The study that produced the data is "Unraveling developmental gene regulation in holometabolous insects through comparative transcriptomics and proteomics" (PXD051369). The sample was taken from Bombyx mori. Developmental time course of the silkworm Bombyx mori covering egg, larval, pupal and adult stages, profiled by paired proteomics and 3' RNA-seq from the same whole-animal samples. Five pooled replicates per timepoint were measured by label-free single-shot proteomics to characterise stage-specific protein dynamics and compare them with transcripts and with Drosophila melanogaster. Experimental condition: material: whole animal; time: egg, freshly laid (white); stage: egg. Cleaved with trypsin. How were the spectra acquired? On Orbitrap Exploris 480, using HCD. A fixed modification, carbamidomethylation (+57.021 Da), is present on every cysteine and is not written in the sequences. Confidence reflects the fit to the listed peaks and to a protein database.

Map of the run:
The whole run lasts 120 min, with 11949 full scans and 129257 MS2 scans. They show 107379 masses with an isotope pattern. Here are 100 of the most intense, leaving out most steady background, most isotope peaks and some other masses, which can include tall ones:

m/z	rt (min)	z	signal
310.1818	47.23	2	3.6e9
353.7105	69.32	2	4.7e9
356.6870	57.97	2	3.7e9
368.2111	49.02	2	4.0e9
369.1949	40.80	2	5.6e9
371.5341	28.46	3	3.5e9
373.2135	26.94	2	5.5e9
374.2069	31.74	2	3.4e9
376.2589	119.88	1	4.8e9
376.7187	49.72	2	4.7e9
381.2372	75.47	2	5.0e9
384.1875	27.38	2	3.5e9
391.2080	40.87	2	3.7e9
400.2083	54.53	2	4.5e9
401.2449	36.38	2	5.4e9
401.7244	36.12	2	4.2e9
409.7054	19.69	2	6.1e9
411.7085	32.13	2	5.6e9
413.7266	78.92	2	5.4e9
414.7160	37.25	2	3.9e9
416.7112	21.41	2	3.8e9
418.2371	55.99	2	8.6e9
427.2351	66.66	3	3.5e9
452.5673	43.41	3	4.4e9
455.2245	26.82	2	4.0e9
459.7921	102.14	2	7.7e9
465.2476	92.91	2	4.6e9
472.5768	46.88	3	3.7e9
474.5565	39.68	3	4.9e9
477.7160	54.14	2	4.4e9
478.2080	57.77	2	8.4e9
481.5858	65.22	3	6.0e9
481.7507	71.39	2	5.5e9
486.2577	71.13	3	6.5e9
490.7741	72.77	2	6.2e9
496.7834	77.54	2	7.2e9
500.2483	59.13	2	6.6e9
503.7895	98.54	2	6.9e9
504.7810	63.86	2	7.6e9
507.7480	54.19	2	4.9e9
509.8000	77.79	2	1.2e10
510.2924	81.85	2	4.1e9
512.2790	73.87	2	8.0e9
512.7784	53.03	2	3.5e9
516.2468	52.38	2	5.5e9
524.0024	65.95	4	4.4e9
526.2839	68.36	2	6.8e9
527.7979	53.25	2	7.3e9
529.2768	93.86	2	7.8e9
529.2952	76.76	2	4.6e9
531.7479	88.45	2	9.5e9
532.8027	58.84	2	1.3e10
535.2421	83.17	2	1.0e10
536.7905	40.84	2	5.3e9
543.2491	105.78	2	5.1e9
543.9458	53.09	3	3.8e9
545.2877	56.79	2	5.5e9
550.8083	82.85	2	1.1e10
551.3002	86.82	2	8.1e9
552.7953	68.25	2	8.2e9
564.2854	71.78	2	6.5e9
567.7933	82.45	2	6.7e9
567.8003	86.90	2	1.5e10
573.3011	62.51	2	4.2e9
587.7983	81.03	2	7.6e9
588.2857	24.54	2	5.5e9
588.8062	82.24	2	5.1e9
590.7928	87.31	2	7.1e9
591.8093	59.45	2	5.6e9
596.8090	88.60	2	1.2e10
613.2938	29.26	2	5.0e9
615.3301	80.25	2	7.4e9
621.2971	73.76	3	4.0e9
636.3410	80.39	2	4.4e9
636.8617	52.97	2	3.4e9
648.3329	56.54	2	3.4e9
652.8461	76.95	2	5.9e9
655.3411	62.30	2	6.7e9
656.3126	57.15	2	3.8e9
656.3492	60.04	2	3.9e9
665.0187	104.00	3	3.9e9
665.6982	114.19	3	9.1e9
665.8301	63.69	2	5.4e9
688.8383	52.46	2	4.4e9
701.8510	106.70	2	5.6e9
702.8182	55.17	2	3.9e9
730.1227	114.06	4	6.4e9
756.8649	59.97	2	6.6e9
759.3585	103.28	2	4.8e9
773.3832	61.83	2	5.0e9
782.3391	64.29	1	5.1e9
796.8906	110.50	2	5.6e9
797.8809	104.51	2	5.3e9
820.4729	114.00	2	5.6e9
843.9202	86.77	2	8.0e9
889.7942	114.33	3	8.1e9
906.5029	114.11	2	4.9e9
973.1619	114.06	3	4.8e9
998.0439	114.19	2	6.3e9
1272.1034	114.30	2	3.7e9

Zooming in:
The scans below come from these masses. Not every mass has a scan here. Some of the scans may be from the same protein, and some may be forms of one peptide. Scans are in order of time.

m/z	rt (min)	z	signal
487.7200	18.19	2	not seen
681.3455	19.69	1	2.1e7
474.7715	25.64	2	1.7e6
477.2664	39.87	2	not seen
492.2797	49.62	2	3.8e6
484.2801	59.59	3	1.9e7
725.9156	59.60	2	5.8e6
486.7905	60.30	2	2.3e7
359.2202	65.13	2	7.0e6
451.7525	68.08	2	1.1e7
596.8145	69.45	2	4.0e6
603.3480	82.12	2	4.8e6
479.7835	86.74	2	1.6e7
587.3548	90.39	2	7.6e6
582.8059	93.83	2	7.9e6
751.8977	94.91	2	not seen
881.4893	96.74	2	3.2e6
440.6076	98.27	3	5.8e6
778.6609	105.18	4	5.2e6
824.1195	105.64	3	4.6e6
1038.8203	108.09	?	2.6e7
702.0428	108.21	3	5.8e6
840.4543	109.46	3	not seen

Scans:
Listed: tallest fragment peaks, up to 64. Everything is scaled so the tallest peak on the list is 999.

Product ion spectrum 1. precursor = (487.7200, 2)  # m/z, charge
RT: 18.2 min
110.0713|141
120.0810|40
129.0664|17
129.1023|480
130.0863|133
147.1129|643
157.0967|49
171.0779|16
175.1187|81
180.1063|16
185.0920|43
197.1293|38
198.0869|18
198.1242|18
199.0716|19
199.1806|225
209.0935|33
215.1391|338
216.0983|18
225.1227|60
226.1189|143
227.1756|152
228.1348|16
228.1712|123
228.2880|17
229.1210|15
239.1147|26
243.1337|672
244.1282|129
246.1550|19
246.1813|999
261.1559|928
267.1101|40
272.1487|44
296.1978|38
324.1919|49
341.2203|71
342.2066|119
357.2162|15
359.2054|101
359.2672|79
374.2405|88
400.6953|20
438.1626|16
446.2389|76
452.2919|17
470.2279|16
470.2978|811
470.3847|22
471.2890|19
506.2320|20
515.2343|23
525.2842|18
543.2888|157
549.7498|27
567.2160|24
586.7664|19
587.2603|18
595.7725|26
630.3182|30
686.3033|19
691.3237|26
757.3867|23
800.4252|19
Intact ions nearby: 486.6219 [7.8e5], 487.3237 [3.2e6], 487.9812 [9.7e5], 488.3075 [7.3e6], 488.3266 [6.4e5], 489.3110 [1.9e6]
Assignments: 147.11 [y1] | 261.16 [y2] | 267.11 [b2] | 567.22 [b5] | 129.10 [y1-H2O] | 130.09 [y1-NH3] | 244.13 [y2-NH3] | 239.11 [a2] | 110.07 [H immonium] | 120.08 [F immonium]
First choice: HEADNFNK
Estimated confidence: 95%
Source protein: serine--tRNA ligase (101743384, A0A8R1WGZ4)

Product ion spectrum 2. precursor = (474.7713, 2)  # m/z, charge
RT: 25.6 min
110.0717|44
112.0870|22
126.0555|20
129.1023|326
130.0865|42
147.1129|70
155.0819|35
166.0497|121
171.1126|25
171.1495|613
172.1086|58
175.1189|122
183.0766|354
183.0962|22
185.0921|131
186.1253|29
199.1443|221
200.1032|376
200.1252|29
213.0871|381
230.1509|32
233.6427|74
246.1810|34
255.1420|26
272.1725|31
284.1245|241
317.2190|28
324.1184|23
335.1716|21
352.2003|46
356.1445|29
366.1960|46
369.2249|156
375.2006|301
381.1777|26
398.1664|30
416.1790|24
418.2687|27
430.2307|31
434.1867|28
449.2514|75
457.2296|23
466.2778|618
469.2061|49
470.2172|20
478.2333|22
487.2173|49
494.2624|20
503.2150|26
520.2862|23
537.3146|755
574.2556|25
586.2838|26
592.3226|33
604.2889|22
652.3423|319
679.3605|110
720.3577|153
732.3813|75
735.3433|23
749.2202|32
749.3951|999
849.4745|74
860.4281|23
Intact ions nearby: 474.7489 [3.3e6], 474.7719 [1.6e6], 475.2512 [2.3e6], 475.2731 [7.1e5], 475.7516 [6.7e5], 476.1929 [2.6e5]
Assignments: 147.11 [y1] | 246.18 [y2] | 317.22 [y3] | 418.27 [y4] | 592.32 [y6] | 679.36 [y7] | 849.47 [y9] | 199.14 [b2] | 129.10 [y1-H2O] | 130.09 [y1-NH3] | 732.38 [y8-H2O] | 171.15 [a2]
First choice: VVASSSTAVK
Estimated confidence: 99%
Source protein: GTP cyclohydrolase 1 feedback regulatory protein (A0A8R2HN90)

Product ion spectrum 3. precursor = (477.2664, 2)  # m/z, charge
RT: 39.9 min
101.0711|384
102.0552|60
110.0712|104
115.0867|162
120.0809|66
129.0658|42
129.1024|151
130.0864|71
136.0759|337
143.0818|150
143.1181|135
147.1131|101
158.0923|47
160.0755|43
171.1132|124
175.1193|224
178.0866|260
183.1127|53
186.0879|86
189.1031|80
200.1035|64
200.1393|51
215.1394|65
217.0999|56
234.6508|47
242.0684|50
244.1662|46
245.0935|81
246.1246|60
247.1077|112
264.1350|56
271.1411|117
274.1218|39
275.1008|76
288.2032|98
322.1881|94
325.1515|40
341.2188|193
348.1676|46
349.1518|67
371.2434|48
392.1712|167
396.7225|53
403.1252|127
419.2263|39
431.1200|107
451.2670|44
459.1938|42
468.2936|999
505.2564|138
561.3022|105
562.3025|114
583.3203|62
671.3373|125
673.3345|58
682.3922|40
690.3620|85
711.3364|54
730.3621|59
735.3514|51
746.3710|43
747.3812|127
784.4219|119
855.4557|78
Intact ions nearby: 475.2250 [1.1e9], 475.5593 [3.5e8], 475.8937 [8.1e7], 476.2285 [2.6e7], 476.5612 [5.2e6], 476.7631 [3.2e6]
Assignments: 175.12 [y1] | 371.24 [y3] | 468.29 [y4] | 234.65 [y4++] | 583.32 [y5] | 682.39 [y6] | 143.08 [b2] | 271.14 [b3] | 158.09 [y1-NH3] | 451.27 [y4-NH3] | 396.72 [y7-H2O++] | 115.09 [a2] | 101.07 [Q immonium]
First choice: AAQVDPPVR selected as M+1
Estimated confidence: 99%
Source protein: C14orf124 protein (733038, Q1HPI3)

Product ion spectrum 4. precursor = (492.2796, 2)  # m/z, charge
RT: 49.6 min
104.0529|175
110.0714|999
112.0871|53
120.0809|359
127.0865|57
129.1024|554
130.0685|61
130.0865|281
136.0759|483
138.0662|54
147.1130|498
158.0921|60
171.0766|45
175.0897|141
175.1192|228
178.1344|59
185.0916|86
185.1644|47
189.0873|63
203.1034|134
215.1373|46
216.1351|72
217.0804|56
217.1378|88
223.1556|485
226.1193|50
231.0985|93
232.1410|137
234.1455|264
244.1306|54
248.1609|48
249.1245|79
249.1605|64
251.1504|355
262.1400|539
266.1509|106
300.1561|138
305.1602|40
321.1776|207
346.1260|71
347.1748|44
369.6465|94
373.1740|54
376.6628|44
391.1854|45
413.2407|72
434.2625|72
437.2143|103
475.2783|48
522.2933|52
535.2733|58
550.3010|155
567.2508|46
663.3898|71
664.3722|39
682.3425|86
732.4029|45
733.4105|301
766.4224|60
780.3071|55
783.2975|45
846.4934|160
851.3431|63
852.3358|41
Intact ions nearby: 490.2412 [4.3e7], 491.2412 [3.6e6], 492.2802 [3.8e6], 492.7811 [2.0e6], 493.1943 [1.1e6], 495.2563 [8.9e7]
Assignments: 147.11 [y1] | 234.15 [y2] | 321.18 [y3] | 434.26 [y4] | 733.41 [y7] | 846.49 [y8] | 251.15 [b2] | 437.21 [b4] | 550.30 [b5] | 663.39 [b6] | 129.10 [y1-H2O] | 130.09 [y1-NH3] | 216.14 [y2-H2O] | 732.40 [b7-H2O] | 223.16 [a2] | 300.16 [int(LGE)] | 413.24 [int(LGEL)] | 110.07 [H immonium]
First choice: HLGELLSSK
Estimated confidence: 99%
Source protein: C14orf124 protein (733038, Q1HPI3)

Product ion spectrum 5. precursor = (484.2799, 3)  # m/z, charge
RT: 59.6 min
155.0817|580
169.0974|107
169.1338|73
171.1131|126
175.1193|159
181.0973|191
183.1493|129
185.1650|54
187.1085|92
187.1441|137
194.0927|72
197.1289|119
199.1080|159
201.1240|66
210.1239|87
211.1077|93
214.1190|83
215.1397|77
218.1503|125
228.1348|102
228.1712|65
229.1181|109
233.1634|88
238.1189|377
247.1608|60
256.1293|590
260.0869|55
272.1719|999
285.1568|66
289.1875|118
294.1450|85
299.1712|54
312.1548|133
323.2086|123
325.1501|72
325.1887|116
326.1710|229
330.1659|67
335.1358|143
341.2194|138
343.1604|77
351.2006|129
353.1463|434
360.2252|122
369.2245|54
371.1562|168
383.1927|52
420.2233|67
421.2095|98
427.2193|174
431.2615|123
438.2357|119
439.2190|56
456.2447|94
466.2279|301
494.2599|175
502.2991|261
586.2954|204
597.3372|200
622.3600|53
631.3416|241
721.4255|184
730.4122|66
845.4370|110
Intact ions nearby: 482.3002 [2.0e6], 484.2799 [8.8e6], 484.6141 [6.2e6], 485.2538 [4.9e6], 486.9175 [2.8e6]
Assignments: 218.15 [y2] | 289.19 [y3] | 360.23 [y4] | 431.26 [y5] | 502.30 [y6] | 631.34 [y7] | 730.41 [y8] | 845.44 [y9] | 228.17 [b2] | 247.16 [b5++] | 721.43 [b7] | 201.12 [y2-NH3]
First choice: VKPAPIDVEAAAAAK
Estimated confidence: 99%
Source protein: serine--tRNA ligase (101743384, A0A8R1WGZ4)

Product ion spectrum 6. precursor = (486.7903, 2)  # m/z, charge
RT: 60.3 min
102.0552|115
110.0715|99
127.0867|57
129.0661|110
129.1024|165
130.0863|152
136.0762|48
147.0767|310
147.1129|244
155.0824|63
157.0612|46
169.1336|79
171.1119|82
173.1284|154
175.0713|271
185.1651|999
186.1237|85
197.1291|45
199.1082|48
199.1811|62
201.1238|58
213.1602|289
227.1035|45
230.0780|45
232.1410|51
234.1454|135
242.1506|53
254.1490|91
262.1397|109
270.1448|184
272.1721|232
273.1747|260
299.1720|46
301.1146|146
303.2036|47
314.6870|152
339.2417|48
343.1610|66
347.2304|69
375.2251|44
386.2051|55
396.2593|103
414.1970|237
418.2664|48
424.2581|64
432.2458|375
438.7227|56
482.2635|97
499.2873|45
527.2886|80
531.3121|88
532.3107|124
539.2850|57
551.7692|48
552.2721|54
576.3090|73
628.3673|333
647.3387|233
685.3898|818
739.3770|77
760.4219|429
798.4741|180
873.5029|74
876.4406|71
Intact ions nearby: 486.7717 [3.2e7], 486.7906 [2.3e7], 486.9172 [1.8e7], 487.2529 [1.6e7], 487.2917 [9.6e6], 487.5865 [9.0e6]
Assignments: 147.11 [y1] | 234.15 [y2] | 347.23 [y3] | 418.27 [y4] | 532.31 [y5] | 647.34 [y6] | 760.42 [y7] | 873.50 [y8] | 213.16 [b2] | 129.10 [y1-H2O] | 130.09 [y1-NH3] | 201.12 [y4-NH3++] | 185.17 [a2] | 299.17 [int(NAI)] | 301.11 [int(DNA)] | 343.16 [int(IDN)] | 386.21 [int(NAIS)] | 414.20 [int(IDNA)]
First choice: VLIDNAISK
Estimated confidence: 99%
Source protein: serine--tRNA ligase (101743384, A0A8R1WGZ4)

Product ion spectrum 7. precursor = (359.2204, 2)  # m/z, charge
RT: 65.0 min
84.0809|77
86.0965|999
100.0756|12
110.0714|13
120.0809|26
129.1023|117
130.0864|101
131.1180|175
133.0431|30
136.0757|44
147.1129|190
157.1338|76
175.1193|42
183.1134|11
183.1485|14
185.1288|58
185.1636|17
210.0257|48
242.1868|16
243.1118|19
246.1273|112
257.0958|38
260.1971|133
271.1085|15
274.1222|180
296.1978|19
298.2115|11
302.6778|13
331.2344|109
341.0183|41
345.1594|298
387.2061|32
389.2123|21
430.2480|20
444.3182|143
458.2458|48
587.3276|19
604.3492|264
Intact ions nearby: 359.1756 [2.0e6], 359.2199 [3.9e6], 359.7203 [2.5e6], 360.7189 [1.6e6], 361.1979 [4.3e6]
Assignments: 147.11 [y1] | 260.20 [y2] | 331.23 [y3] | 444.32 [y4] | 274.12 [b3] | 387.21 [b4] | 458.25 [b5] | 129.10 [y1-H2O] | 130.09 [y1-NH3] | 242.19 [y2-H2O] | 246.13 [a3] | 430.25 [a5] | 157.13 [int(AI-CO)] | 185.13 [int(AI)] | 298.21 [int(IAL)] | 84.08 [K-NH3 immonium] | 86.10 [L/I immonium]
First choice: MAAIALK
Estimated confidence: 50%
Not ruled out: other (50%)
Source protein: NADH dehydrogenase [ubiquinone] 1 alpha subcomplex subunit 9, mitochondrial (101738045, A0A8R2AJB3), if the peptide is right

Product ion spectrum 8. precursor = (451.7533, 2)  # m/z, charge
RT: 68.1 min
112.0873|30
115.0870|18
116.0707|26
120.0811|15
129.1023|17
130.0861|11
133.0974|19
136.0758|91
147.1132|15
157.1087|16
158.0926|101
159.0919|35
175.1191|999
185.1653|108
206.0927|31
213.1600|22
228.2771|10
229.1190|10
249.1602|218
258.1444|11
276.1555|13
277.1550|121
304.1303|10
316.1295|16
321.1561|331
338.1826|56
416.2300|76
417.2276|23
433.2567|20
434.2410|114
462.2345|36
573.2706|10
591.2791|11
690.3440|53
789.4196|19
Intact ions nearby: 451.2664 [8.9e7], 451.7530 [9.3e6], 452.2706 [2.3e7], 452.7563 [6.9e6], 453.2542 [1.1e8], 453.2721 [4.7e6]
Assignments: 147.11 [y1] | 276.16 [y2] | 462.23 [y3] | 591.28 [y4] | 690.34 [y5] | 789.42 [y6] | 213.16 [b2] | 129.10 [y1-H2O] | 130.09 [y1-NH3] | 258.14 [y2-H2O] | 573.27 [y4-H2O] | 185.17 [a2] | 159.09 [W immonium]
First choice: LVVEWEK
Estimated confidence: 90%
Source protein: C14orf124 protein (733038, Q1HPI3)

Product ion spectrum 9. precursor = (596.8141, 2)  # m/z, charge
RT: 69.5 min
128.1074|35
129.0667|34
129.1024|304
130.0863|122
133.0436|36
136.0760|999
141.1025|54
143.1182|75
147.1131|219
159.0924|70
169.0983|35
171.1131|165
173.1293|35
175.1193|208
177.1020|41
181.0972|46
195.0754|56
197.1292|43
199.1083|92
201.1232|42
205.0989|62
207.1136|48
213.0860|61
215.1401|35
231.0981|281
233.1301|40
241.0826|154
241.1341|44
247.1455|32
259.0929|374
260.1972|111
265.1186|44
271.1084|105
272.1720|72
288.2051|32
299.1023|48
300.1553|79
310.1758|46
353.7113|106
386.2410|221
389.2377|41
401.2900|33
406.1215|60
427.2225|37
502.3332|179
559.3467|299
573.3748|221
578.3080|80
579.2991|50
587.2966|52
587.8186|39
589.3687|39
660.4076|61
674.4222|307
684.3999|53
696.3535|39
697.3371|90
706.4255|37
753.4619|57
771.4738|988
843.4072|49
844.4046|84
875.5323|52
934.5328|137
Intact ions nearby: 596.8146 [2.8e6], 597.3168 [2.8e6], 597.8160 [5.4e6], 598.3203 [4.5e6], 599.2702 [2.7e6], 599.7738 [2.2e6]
Assignments: 175.12 [y1] | 288.21 [y2] | 401.29 [y3] | 502.33 [y4] | 573.37 [y5] | 674.42 [y6] | 771.47 [y7] | 386.24 [y7++] | 934.53 [y8] | 259.09 [b2] | 753.46 [y7-H2O] | 241.08 [b2-H2O] | 231.10 [a2] | 587.82 [precursor-H2O++] | 171.11 [int(PT-CO)] | 181.10 [int(PT-H2O)] | 197.13 [int(TI-H2O)] | 199.11 [int(PT)] | 215.14 [int(TI)] | 136.08 [Y immonium]
First choice: EEYPTATIIR
Estimated confidence: 99%
Source protein: NADH dehydrogenase [ubiquinone] 1 alpha subcomplex subunit 9, mitochondrial (101738045, A0A8R2AJB3)

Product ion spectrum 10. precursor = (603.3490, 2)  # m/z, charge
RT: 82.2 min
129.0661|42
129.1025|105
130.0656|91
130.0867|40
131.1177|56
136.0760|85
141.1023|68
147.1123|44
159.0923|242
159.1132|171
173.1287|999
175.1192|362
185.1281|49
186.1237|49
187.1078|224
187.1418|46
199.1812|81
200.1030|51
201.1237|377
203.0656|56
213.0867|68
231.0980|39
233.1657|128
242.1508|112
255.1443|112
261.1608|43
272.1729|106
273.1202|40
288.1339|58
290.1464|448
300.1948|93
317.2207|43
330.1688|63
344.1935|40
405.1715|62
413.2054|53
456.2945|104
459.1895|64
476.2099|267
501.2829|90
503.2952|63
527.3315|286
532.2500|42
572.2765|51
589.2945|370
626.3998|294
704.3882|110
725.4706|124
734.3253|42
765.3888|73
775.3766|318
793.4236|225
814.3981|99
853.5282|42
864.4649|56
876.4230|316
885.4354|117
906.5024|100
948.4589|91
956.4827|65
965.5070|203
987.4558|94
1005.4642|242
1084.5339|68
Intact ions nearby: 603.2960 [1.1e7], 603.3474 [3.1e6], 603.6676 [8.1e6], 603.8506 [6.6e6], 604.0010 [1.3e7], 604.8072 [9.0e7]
Assignments: 147.11 [y1] | 317.22 [y3] | 793.42 [y9] | 906.50 [y10] | 187.11 [b2] | 300.19 [b3] | 129.10 [y1-H2O] | 130.09 [y1-NH3] | 186.12 [y2-H2O] | 501.28 [y11-H2O++] | 159.11 [a2]
First choice: SVIIGGGTGFIGK
Estimated confidence: 90%
Source protein: C14orf124 protein (733038, Q1HPI3)
Likely co-fragmented peptide: IQTVFDNLTR (2+, m/z 603.83): 175.12 [y1] | 242.15 [b2] | 503.30 [y4] | 765.39 [y6] | 864.46 [y7] | 965.51 [y8]

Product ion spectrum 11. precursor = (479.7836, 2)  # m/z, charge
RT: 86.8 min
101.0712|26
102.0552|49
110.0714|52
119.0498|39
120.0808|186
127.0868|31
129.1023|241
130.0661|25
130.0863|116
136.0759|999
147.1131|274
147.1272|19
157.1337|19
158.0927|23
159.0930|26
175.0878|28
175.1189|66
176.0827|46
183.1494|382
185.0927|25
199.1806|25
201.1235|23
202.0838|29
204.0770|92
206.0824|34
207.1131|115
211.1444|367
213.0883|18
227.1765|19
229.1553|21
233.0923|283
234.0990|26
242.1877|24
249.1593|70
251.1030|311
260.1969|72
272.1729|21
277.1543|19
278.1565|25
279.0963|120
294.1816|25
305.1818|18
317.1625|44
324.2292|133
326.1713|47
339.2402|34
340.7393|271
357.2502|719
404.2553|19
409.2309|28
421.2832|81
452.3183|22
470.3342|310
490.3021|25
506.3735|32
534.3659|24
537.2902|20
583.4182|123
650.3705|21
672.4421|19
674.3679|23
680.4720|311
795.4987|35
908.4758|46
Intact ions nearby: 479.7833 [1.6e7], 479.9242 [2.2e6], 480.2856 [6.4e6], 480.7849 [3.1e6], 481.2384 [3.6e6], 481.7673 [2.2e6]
Assignments: 147.11 [y1] | 260.20 [y2] | 357.25 [y3] | 470.33 [y4] | 583.42 [y5] | 680.47 [y6] | 340.74 [y6++] | 795.50 [y7] | 279.10 [b2] | 129.10 [y1-H2O] | 130.09 [y1-NH3] | 242.19 [y2-H2O] | 339.24 [y3-H2O] | 251.10 [a2] | 183.15 [int(PI-CO)] | 185.09 [int(DP-CO)] | 199.18 [int(IL-CO)] | 211.14 [int(PI)] | 213.09 [int(DP)] | 227.18 [int(IL)] | 324.23 [int(PIL)] | 326.17 [int(DPI)] | 421.28 [int(PILP)] | 534.37 [int(PILPL)] | 136.08 [Y immonium]
First choice: YDPILPLK
Estimated confidence: 99%
Source protein: NADH dehydrogenase [ubiquinone] 1 alpha subcomplex subunit 9, mitochondrial (101738045, A0A8R2AJB3)

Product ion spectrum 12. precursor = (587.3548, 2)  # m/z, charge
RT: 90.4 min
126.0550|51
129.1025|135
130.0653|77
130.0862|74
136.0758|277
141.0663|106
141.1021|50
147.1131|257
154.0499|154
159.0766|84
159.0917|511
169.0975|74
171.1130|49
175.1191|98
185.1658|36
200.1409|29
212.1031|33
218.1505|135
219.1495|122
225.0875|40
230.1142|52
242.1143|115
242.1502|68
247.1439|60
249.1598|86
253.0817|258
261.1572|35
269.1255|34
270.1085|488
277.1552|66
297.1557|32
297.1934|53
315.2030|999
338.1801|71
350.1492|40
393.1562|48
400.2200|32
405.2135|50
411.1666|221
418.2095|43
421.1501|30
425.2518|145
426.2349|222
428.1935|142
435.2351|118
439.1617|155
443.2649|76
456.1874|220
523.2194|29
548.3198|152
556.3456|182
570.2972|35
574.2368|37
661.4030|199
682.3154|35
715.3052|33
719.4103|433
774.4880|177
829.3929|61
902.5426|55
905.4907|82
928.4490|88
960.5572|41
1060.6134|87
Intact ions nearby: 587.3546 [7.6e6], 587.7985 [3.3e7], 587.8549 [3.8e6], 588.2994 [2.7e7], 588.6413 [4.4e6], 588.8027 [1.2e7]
Assignments: 175.12 [y1] | 338.18 [y2] | 435.24 [y3] | 548.32 [y4] | 661.40 [y5] | 774.49 [y6] | 902.54 [y7] | 1060.61 [y9] | 171.11 [b2] | 400.22 [b4] | 418.21 [y3-NH3] | 443.26 [y7-NH3++] | 136.08 [Y immonium]
First choice: IGTQLILPYR
Estimated confidence: 99%
Source protein: NADH dehydrogenase [ubiquinone] 1 alpha subcomplex subunit 9, mitochondrial (101738045, A0A8R2AJB3)

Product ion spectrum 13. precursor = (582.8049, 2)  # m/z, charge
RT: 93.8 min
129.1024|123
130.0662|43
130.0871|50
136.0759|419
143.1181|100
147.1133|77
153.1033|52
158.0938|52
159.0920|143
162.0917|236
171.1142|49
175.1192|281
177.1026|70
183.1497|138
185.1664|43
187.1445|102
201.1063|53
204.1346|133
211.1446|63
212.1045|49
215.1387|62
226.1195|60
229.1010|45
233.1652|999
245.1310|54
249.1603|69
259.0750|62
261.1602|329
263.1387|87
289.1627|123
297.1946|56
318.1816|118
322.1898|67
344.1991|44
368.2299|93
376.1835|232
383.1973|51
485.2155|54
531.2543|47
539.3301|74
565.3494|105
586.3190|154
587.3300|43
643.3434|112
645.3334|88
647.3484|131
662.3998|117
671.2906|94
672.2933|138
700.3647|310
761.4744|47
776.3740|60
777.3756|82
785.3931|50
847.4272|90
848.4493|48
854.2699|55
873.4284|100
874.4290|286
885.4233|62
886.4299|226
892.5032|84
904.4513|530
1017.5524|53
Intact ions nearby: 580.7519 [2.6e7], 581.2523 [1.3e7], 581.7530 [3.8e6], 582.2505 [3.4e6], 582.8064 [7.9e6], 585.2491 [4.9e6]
Assignments: 147.11 [y1] | 204.13 [y2] | 376.18 [y4] | 586.32 [y6] | 643.34 [y7] | 700.36 [y8] | 847.43 [y9] | 904.45 [y10] | 261.16 [b2] | 318.18 [b3] | 129.10 [y1-H2O] | 130.09 [y1-NH3] | 233.17 [a2] | 143.12 [int(LG-CO)] | 171.11 [int(LG)] | 183.15 [int(PI-CO)] | 211.14 [int(PI)] | 212.10 [int(GGP)]
First choice: FLGFGGPIGDGK
Estimated confidence: 99%
Source protein: C14orf124 protein (733038, Q1HPI3)

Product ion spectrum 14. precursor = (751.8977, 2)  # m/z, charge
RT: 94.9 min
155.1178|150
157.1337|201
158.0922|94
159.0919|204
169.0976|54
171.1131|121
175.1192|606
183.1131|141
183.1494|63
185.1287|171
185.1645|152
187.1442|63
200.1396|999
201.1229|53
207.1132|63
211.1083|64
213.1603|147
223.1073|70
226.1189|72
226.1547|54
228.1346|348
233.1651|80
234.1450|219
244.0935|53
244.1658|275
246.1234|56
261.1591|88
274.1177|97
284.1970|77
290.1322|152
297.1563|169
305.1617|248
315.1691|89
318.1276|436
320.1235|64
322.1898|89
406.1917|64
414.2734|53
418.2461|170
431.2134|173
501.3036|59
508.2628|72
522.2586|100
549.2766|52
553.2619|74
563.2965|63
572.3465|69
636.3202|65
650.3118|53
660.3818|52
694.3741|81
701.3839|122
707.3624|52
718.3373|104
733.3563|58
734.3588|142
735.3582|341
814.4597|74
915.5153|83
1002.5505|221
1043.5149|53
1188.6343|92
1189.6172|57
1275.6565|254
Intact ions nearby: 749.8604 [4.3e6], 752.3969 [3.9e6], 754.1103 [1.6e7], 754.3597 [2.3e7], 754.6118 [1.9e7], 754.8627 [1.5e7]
Assignments: 244.17 [y2] | 414.27 [y4] | 501.30 [y5] | 572.35 [y6] | 701.38 [y7] | 814.46 [y8] | 915.52 [y9] | 1002.55 [y10] | 1188.63 [y11] | 1275.66 [y12] | 228.13 [b2] | 315.17 [b3] | 226.15 [y2-H2O] | 211.11 [b2-NH3] | 297.16 [b3-H2O] | 200.14 [a2] | 431.21 [int(STIE)] | 159.09 [W immonium]
First choice: NISWSTIEASGLPK
Estimated confidence: 99%
Source protein: C14orf124 protein (733038, Q1HPI3)

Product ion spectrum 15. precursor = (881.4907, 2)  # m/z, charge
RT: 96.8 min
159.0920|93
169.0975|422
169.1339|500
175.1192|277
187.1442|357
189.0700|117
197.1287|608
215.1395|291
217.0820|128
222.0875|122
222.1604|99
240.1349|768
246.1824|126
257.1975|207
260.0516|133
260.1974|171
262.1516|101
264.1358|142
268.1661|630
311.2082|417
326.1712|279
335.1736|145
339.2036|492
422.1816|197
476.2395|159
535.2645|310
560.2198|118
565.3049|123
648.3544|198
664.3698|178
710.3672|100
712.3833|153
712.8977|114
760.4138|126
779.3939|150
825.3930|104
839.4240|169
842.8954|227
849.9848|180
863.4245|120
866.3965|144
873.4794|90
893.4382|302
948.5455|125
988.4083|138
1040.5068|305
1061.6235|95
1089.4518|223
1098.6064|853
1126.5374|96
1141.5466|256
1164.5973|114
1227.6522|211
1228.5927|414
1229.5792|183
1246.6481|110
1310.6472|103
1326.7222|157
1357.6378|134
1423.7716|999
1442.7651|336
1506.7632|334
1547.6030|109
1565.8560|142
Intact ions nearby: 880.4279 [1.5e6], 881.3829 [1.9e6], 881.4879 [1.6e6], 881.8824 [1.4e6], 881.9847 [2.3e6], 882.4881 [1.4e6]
Assignments: 260.20 [y2] | 760.41 [y6] | 1098.61 [y9] | 1227.65 [y10] | 1326.72 [y11] | 1423.77 [y12] | 712.38 [y12++] | 1565.86 [y14] | 197.13 [b2] | 268.17 [b3] | 339.20 [b4] | 664.37 [b7] | 169.13 [a2] | 311.21 [a4] | 240.13 [int(PAA)] | 326.17 [int(PVE)]
First choice: VPAAPVEPQIEELELK
Estimated confidence: 90%
Source protein: Presenilin (A0A8R2AJI4)

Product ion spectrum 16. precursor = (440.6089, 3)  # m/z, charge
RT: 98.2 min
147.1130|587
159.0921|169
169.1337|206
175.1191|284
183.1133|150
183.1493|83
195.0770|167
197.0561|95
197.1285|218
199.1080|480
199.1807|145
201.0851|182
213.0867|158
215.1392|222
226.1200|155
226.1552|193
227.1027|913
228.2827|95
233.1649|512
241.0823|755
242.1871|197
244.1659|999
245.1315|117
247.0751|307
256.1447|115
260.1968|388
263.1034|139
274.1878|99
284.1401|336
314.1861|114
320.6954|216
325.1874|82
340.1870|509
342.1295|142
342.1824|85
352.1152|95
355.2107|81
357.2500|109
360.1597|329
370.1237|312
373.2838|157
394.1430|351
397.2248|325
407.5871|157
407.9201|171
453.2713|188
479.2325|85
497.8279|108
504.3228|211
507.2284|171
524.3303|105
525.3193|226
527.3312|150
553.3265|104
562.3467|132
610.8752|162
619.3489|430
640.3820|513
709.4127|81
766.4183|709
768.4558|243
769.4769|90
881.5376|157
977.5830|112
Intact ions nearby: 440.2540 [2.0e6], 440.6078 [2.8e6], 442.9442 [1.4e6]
Assignments: 147.11 [y1] | 244.17 [y2] | 357.25 [y3] | 640.38 [y5] | 320.70 [y5++] | 497.83 [y8++] | 562.35 [y9++] | 610.88 [y10++] | 407.59 [y10+++] | 197.13 [b2] | 226.16 [y2-H2O] | 525.32 [y4-H2O] | 169.13 [a2] | 340.19 [int(PEI)] | 397.22 [int(PWL)] | 453.27 [int(PEIL)] | 159.09 [W immonium] | 407.92 [y10+++ isotope]
First choice: VPEILKPWLPK
Estimated confidence: 99%
Source protein: serine--tRNA ligase (101743384, A0A8R1WGZ4)
Likely co-fragmented peptide: IFDMLLK (2+, m/z 440.25): 260.20 [y2] | 373.28 [y3] | 504.32 [y4] | 507.23 [b4] | 619.35 [y5] | 766.42 [y6]

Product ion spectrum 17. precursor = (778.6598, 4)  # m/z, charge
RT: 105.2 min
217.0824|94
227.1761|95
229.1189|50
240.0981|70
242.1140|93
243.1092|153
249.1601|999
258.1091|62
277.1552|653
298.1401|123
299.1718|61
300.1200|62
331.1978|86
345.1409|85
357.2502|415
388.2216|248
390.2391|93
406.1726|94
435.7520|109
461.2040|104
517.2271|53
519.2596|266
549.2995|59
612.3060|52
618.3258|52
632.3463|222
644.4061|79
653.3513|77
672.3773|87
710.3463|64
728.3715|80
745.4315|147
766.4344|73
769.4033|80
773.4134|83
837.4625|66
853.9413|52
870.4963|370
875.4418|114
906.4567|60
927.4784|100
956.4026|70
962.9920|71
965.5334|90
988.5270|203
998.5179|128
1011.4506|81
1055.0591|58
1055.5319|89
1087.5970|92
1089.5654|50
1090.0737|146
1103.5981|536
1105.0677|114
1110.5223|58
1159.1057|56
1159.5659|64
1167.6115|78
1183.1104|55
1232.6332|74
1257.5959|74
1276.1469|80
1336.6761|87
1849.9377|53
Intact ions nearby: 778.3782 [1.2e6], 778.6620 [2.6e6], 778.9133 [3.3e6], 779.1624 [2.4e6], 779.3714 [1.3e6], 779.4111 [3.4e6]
Assignments: 357.25 [y3] | 644.41 [y6] | 870.50 [y8] | 435.75 [y8++] | 853.94 [y14++] | 927.48 [y15++] | 962.99 [y16++] | 998.52 [y17++] | 1055.06 [y18++] | 1103.60 [y19++] | 1167.61 [y20++] | 277.16 [b2] | 390.24 [b3] | 906.46 [b8] | 710.35 [b18+++] | 1159.11 [y20-NH3++] | 249.16 [a2] | 217.08 [int(SE)] | 227.18 [int(LI)] | 240.10 [int(EQ-H2O)] | 258.11 [int(EQ)] | 345.14 [int(SEQ)]
First choice: YLIATSEQPIAAFHRDEWLPESSLPIK
Estimated confidence: 99%
Source protein: serine--tRNA ligase (101743384, A0A8R1WGZ4)
Likely co-fragmented peptide: LDNQVLFYIYNR (2+, m/z 779.41): 229.12 [b2] | 728.37 [y5] | 875.44 [y6] | 988.53 [y7] | 1087.60 [y8]

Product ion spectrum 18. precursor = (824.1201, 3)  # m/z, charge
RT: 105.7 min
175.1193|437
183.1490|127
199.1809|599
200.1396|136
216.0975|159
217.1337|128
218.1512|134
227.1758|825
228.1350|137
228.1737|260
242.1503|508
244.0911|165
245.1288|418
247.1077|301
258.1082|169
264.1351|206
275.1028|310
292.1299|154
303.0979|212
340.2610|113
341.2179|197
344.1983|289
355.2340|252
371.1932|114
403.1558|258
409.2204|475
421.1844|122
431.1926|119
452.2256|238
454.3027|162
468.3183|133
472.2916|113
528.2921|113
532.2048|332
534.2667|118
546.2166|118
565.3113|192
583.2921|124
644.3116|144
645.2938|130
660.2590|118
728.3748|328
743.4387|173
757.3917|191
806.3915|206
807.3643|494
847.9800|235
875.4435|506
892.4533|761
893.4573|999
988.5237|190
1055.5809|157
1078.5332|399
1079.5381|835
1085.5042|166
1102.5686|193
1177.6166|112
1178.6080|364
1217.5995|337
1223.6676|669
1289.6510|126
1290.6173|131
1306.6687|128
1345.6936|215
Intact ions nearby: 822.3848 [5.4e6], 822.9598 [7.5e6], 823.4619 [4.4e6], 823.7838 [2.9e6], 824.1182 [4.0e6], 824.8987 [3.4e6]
Assignments: 218.15 [y2] | 1055.58 [y11] | 528.29 [y11++] | 1223.67 [y13] | 847.98 [y17++] | 292.13 [b2] | 200.14 [y2-H2O] | 275.10 [b2-NH3] | 532.20 [b4-NH3] | 644.31 [b5-H2O] | 645.29 [b5-NH3] | 757.39 [b6-H2O] | 264.14 [a2]
First choice: QYQELIPFVKPAPIDVEAAAAAK selected as M+1
Estimated confidence: 60%
Not ruled out: other (40%)
Source protein: serine--tRNA ligase (101743384, A0A8R1WGZ4), if the peptide is right

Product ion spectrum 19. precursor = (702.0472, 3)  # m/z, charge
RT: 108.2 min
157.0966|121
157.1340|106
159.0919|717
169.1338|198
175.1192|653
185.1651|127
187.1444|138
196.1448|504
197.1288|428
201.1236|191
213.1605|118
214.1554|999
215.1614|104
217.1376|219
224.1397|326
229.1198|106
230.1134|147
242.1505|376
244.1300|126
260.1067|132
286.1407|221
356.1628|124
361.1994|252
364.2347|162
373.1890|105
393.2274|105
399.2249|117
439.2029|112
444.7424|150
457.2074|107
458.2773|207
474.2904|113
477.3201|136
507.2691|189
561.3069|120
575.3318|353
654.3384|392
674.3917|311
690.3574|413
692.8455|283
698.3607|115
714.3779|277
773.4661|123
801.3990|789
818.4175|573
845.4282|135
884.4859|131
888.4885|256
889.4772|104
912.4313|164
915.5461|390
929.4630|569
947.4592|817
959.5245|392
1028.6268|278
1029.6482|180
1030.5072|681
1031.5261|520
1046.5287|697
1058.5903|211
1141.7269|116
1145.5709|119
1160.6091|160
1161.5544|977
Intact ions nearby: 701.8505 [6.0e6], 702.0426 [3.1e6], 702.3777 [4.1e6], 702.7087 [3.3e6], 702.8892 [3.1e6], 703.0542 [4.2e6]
Assignments: 175.12 [y1] | 361.20 [y2] | 474.29 [y3] | 575.33 [y4] | 690.36 [y5] | 818.42 [y6] | 947.46 [y7] | 1046.53 [y8] | 561.31 [b5] | 674.39 [b6] | 773.47 [b7] | 888.49 [b8] | 444.74 [b8++] | 959.52 [b9] | 1058.59 [b10] | 801.40 [y6-NH3] | 373.19 [b3-H2O] | 185.17 [int(LV-CO)] | 201.12 [int(VE-CO)] | 213.16 [int(LV)] | 229.12 [int(VE)] | 244.13 [int(KD)] | 286.14 [int(DVA)] | 399.22 [int(DVAL)] | 159.09 [W immonium]
First choice: FKDVALVDAVVEQDTLWR
Estimated confidence: 90%
Source protein: serine--tRNA ligase (101743384, A0A8R1WGZ4)
Likely co-fragmented peptide: QIMTQFFNFAR (2+, m/z 701.85): 242.15 [b2] | 393.23 [y3] | 507.27 [y4] | 654.34 [y5] | 929.46 [y7] | 1030.51 [y8] | 1161.55 [y9]

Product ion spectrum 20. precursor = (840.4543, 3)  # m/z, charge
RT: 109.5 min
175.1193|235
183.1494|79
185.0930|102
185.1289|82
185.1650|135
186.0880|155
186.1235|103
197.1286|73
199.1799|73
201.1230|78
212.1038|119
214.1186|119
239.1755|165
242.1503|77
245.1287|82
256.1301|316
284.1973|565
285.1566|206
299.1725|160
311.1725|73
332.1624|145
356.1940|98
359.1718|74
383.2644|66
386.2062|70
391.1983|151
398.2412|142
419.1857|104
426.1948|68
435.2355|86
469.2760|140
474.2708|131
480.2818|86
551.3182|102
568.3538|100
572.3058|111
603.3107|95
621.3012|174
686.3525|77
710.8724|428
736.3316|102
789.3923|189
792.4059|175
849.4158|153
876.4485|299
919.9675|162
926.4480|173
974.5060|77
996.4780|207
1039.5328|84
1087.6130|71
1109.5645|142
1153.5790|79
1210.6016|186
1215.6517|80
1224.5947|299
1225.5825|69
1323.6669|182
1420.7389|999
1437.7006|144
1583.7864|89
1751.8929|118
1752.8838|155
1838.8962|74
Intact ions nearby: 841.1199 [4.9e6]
Assignments: 175.12 [y1] | 474.27 [y4] | 603.31 [y5] | 789.39 [y6] | 926.45 [y7] | 1039.53 [y8] | 1153.58 [y9] | 1210.60 [y10] | 1420.74 [y12] | 710.87 [y12++] | 1583.79 [y13] | 792.41 [y13++] | 1751.89 [y15] | 876.45 [y15++] | 919.97 [y16++] | 284.20 [b3] | 383.26 [b4] | 568.35 [b6] | 1109.56 [y20-H2O++] | 480.28 [b5-NH3] | 551.32 [b6-NH3] | 185.09 [int(SP)] | 185.13 [int(AL)] | 186.09 [int(NA)] | 186.12 [int(VN-CO)] | 201.12 [int(IS)] | 214.12 [int(VN)] | 256.13 [int(SPA)] | 285.16 [int(VNA)] | 299.17 [int(NAI)] | 332.16 [int(PAY)] | 386.21 [int(NAIS)] | 398.24 [int(ALVN)] | 1752.88 [y15 isotope]
First choice: VALVNAISPAYPLGNLHWEGIER
Estimated confidence: 99%
Source protein: NADH dehydrogenase [ubiquinone] 1 alpha subcomplex subunit 9, mitochondrial (101738045, A0A8R2AJB3)
Likely co-fragmented peptide: FPNVDLFIDGEPYR (2+, m/z 841.41): 245.13 [b2] | 359.17 [b3] | 435.24 [y3] | 621.30 [y5] | 686.35 [b6] | 736.33 [y6] | 849.42 [y7] | 996.48 [y8] | 1224.59 [y10] | 1323.67 [y11] | 1437.70 [y12]

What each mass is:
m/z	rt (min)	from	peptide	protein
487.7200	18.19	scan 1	HEADNFNK	serine--tRNA ligase (A0A8R1WGZ4)
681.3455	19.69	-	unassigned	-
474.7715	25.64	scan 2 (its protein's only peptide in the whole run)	VVASSSTAVK	GTP cyclohydrolase 1 feedback regulatory protein (A0A8R2HN90) (rests on one peptide)
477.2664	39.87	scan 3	AAQVDPPVR selected as M+1	C14orf124 protein (Q1HPI3)
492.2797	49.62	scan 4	HLGELLSSK	C14orf124 protein (Q1HPI3)
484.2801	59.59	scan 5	VKPAPIDVEAAAAAK	serine--tRNA ligase (A0A8R1WGZ4)
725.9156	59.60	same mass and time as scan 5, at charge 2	VKPAPIDVEAAAAAK	serine--tRNA ligase (A0A8R1WGZ4)
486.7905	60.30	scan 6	VLIDNAISK	serine--tRNA ligase (A0A8R1WGZ4)
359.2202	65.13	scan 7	MAAIALK (uncertain)	NADH dehydrogenase [ubiquinone] 1 alpha subcomplex subunit 9, mitochondrial (A0A8R2AJB3), if the peptide is right
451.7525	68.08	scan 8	LVVEWEK	C14orf124 protein (Q1HPI3)
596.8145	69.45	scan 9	EEYPTATIIR	NADH dehydrogenase [ubiquinone] 1 alpha subcomplex subunit 9, mitochondrial (A0A8R2AJB3)
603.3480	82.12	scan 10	SVIIGGGTGFIGK	C14orf124 protein (Q1HPI3)
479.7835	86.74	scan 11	YDPILPLK	NADH dehydrogenase [ubiquinone] 1 alpha subcomplex subunit 9, mitochondrial (A0A8R2AJB3)
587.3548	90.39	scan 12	IGTQLILPYR	NADH dehydrogenase [ubiquinone] 1 alpha subcomplex subunit 9, mitochondrial (A0A8R2AJB3)
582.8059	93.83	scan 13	FLGFGGPIGDGK	C14orf124 protein (Q1HPI3)
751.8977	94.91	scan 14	NISWSTIEASGLPK	C14orf124 protein (Q1HPI3)
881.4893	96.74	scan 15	VPAAPVEPQIEELELK	Presenilin (A0A8R2AJI4)
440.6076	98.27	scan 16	VPEILKPWLPK	serine--tRNA ligase (A0A8R1WGZ4)
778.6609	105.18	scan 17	YLIATSEQPIAAFHRDEWLPESSLPIK	serine--tRNA ligase (A0A8R1WGZ4)
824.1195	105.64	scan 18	QYQELIPFVKPAPIDVEAAAAAK selected as M+1 (uncertain)	serine--tRNA ligase (A0A8R1WGZ4), if the peptide is right
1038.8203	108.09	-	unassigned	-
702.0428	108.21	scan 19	FKDVALVDAVVEQDTLWR	serine--tRNA ligase (A0A8R1WGZ4)
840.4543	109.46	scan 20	VALVNAISPAYPLGNLHWEGIER	NADH dehydrogenase [ubiquinone] 1 alpha subcomplex subunit 9, mitochondrial (A0A8R2AJB3)

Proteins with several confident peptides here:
- Scans 1, 5, 6, 16, 17 and 19: 6 peptides of serine--tRNA ligase (101743384, A0A8R1WGZ4). These scans cover residues 27-44, 48-55, 110-118, 268-294, 453-463 and 472-486 of its 494 residues. Scan 18 may belong here too.
- Scans 3, 4, 8, 10, 13 and 14: 6 peptides of C14orf124 protein (733038, Q1HPI3). These scans cover residues 5-26, 41-54, 139-154 and 179-190 of its 303 residues.
- Scans 9, 11, 12 and 20: 4 peptides of NADH dehydrogenase [ubiquinone] 1 alpha subcomplex subunit 9, mitochondrial (101738045, A0A8R2AJB3). These scans cover residues 77-86, 201-210 and 310-340 of its 399 residues. Scan 7 may belong here too.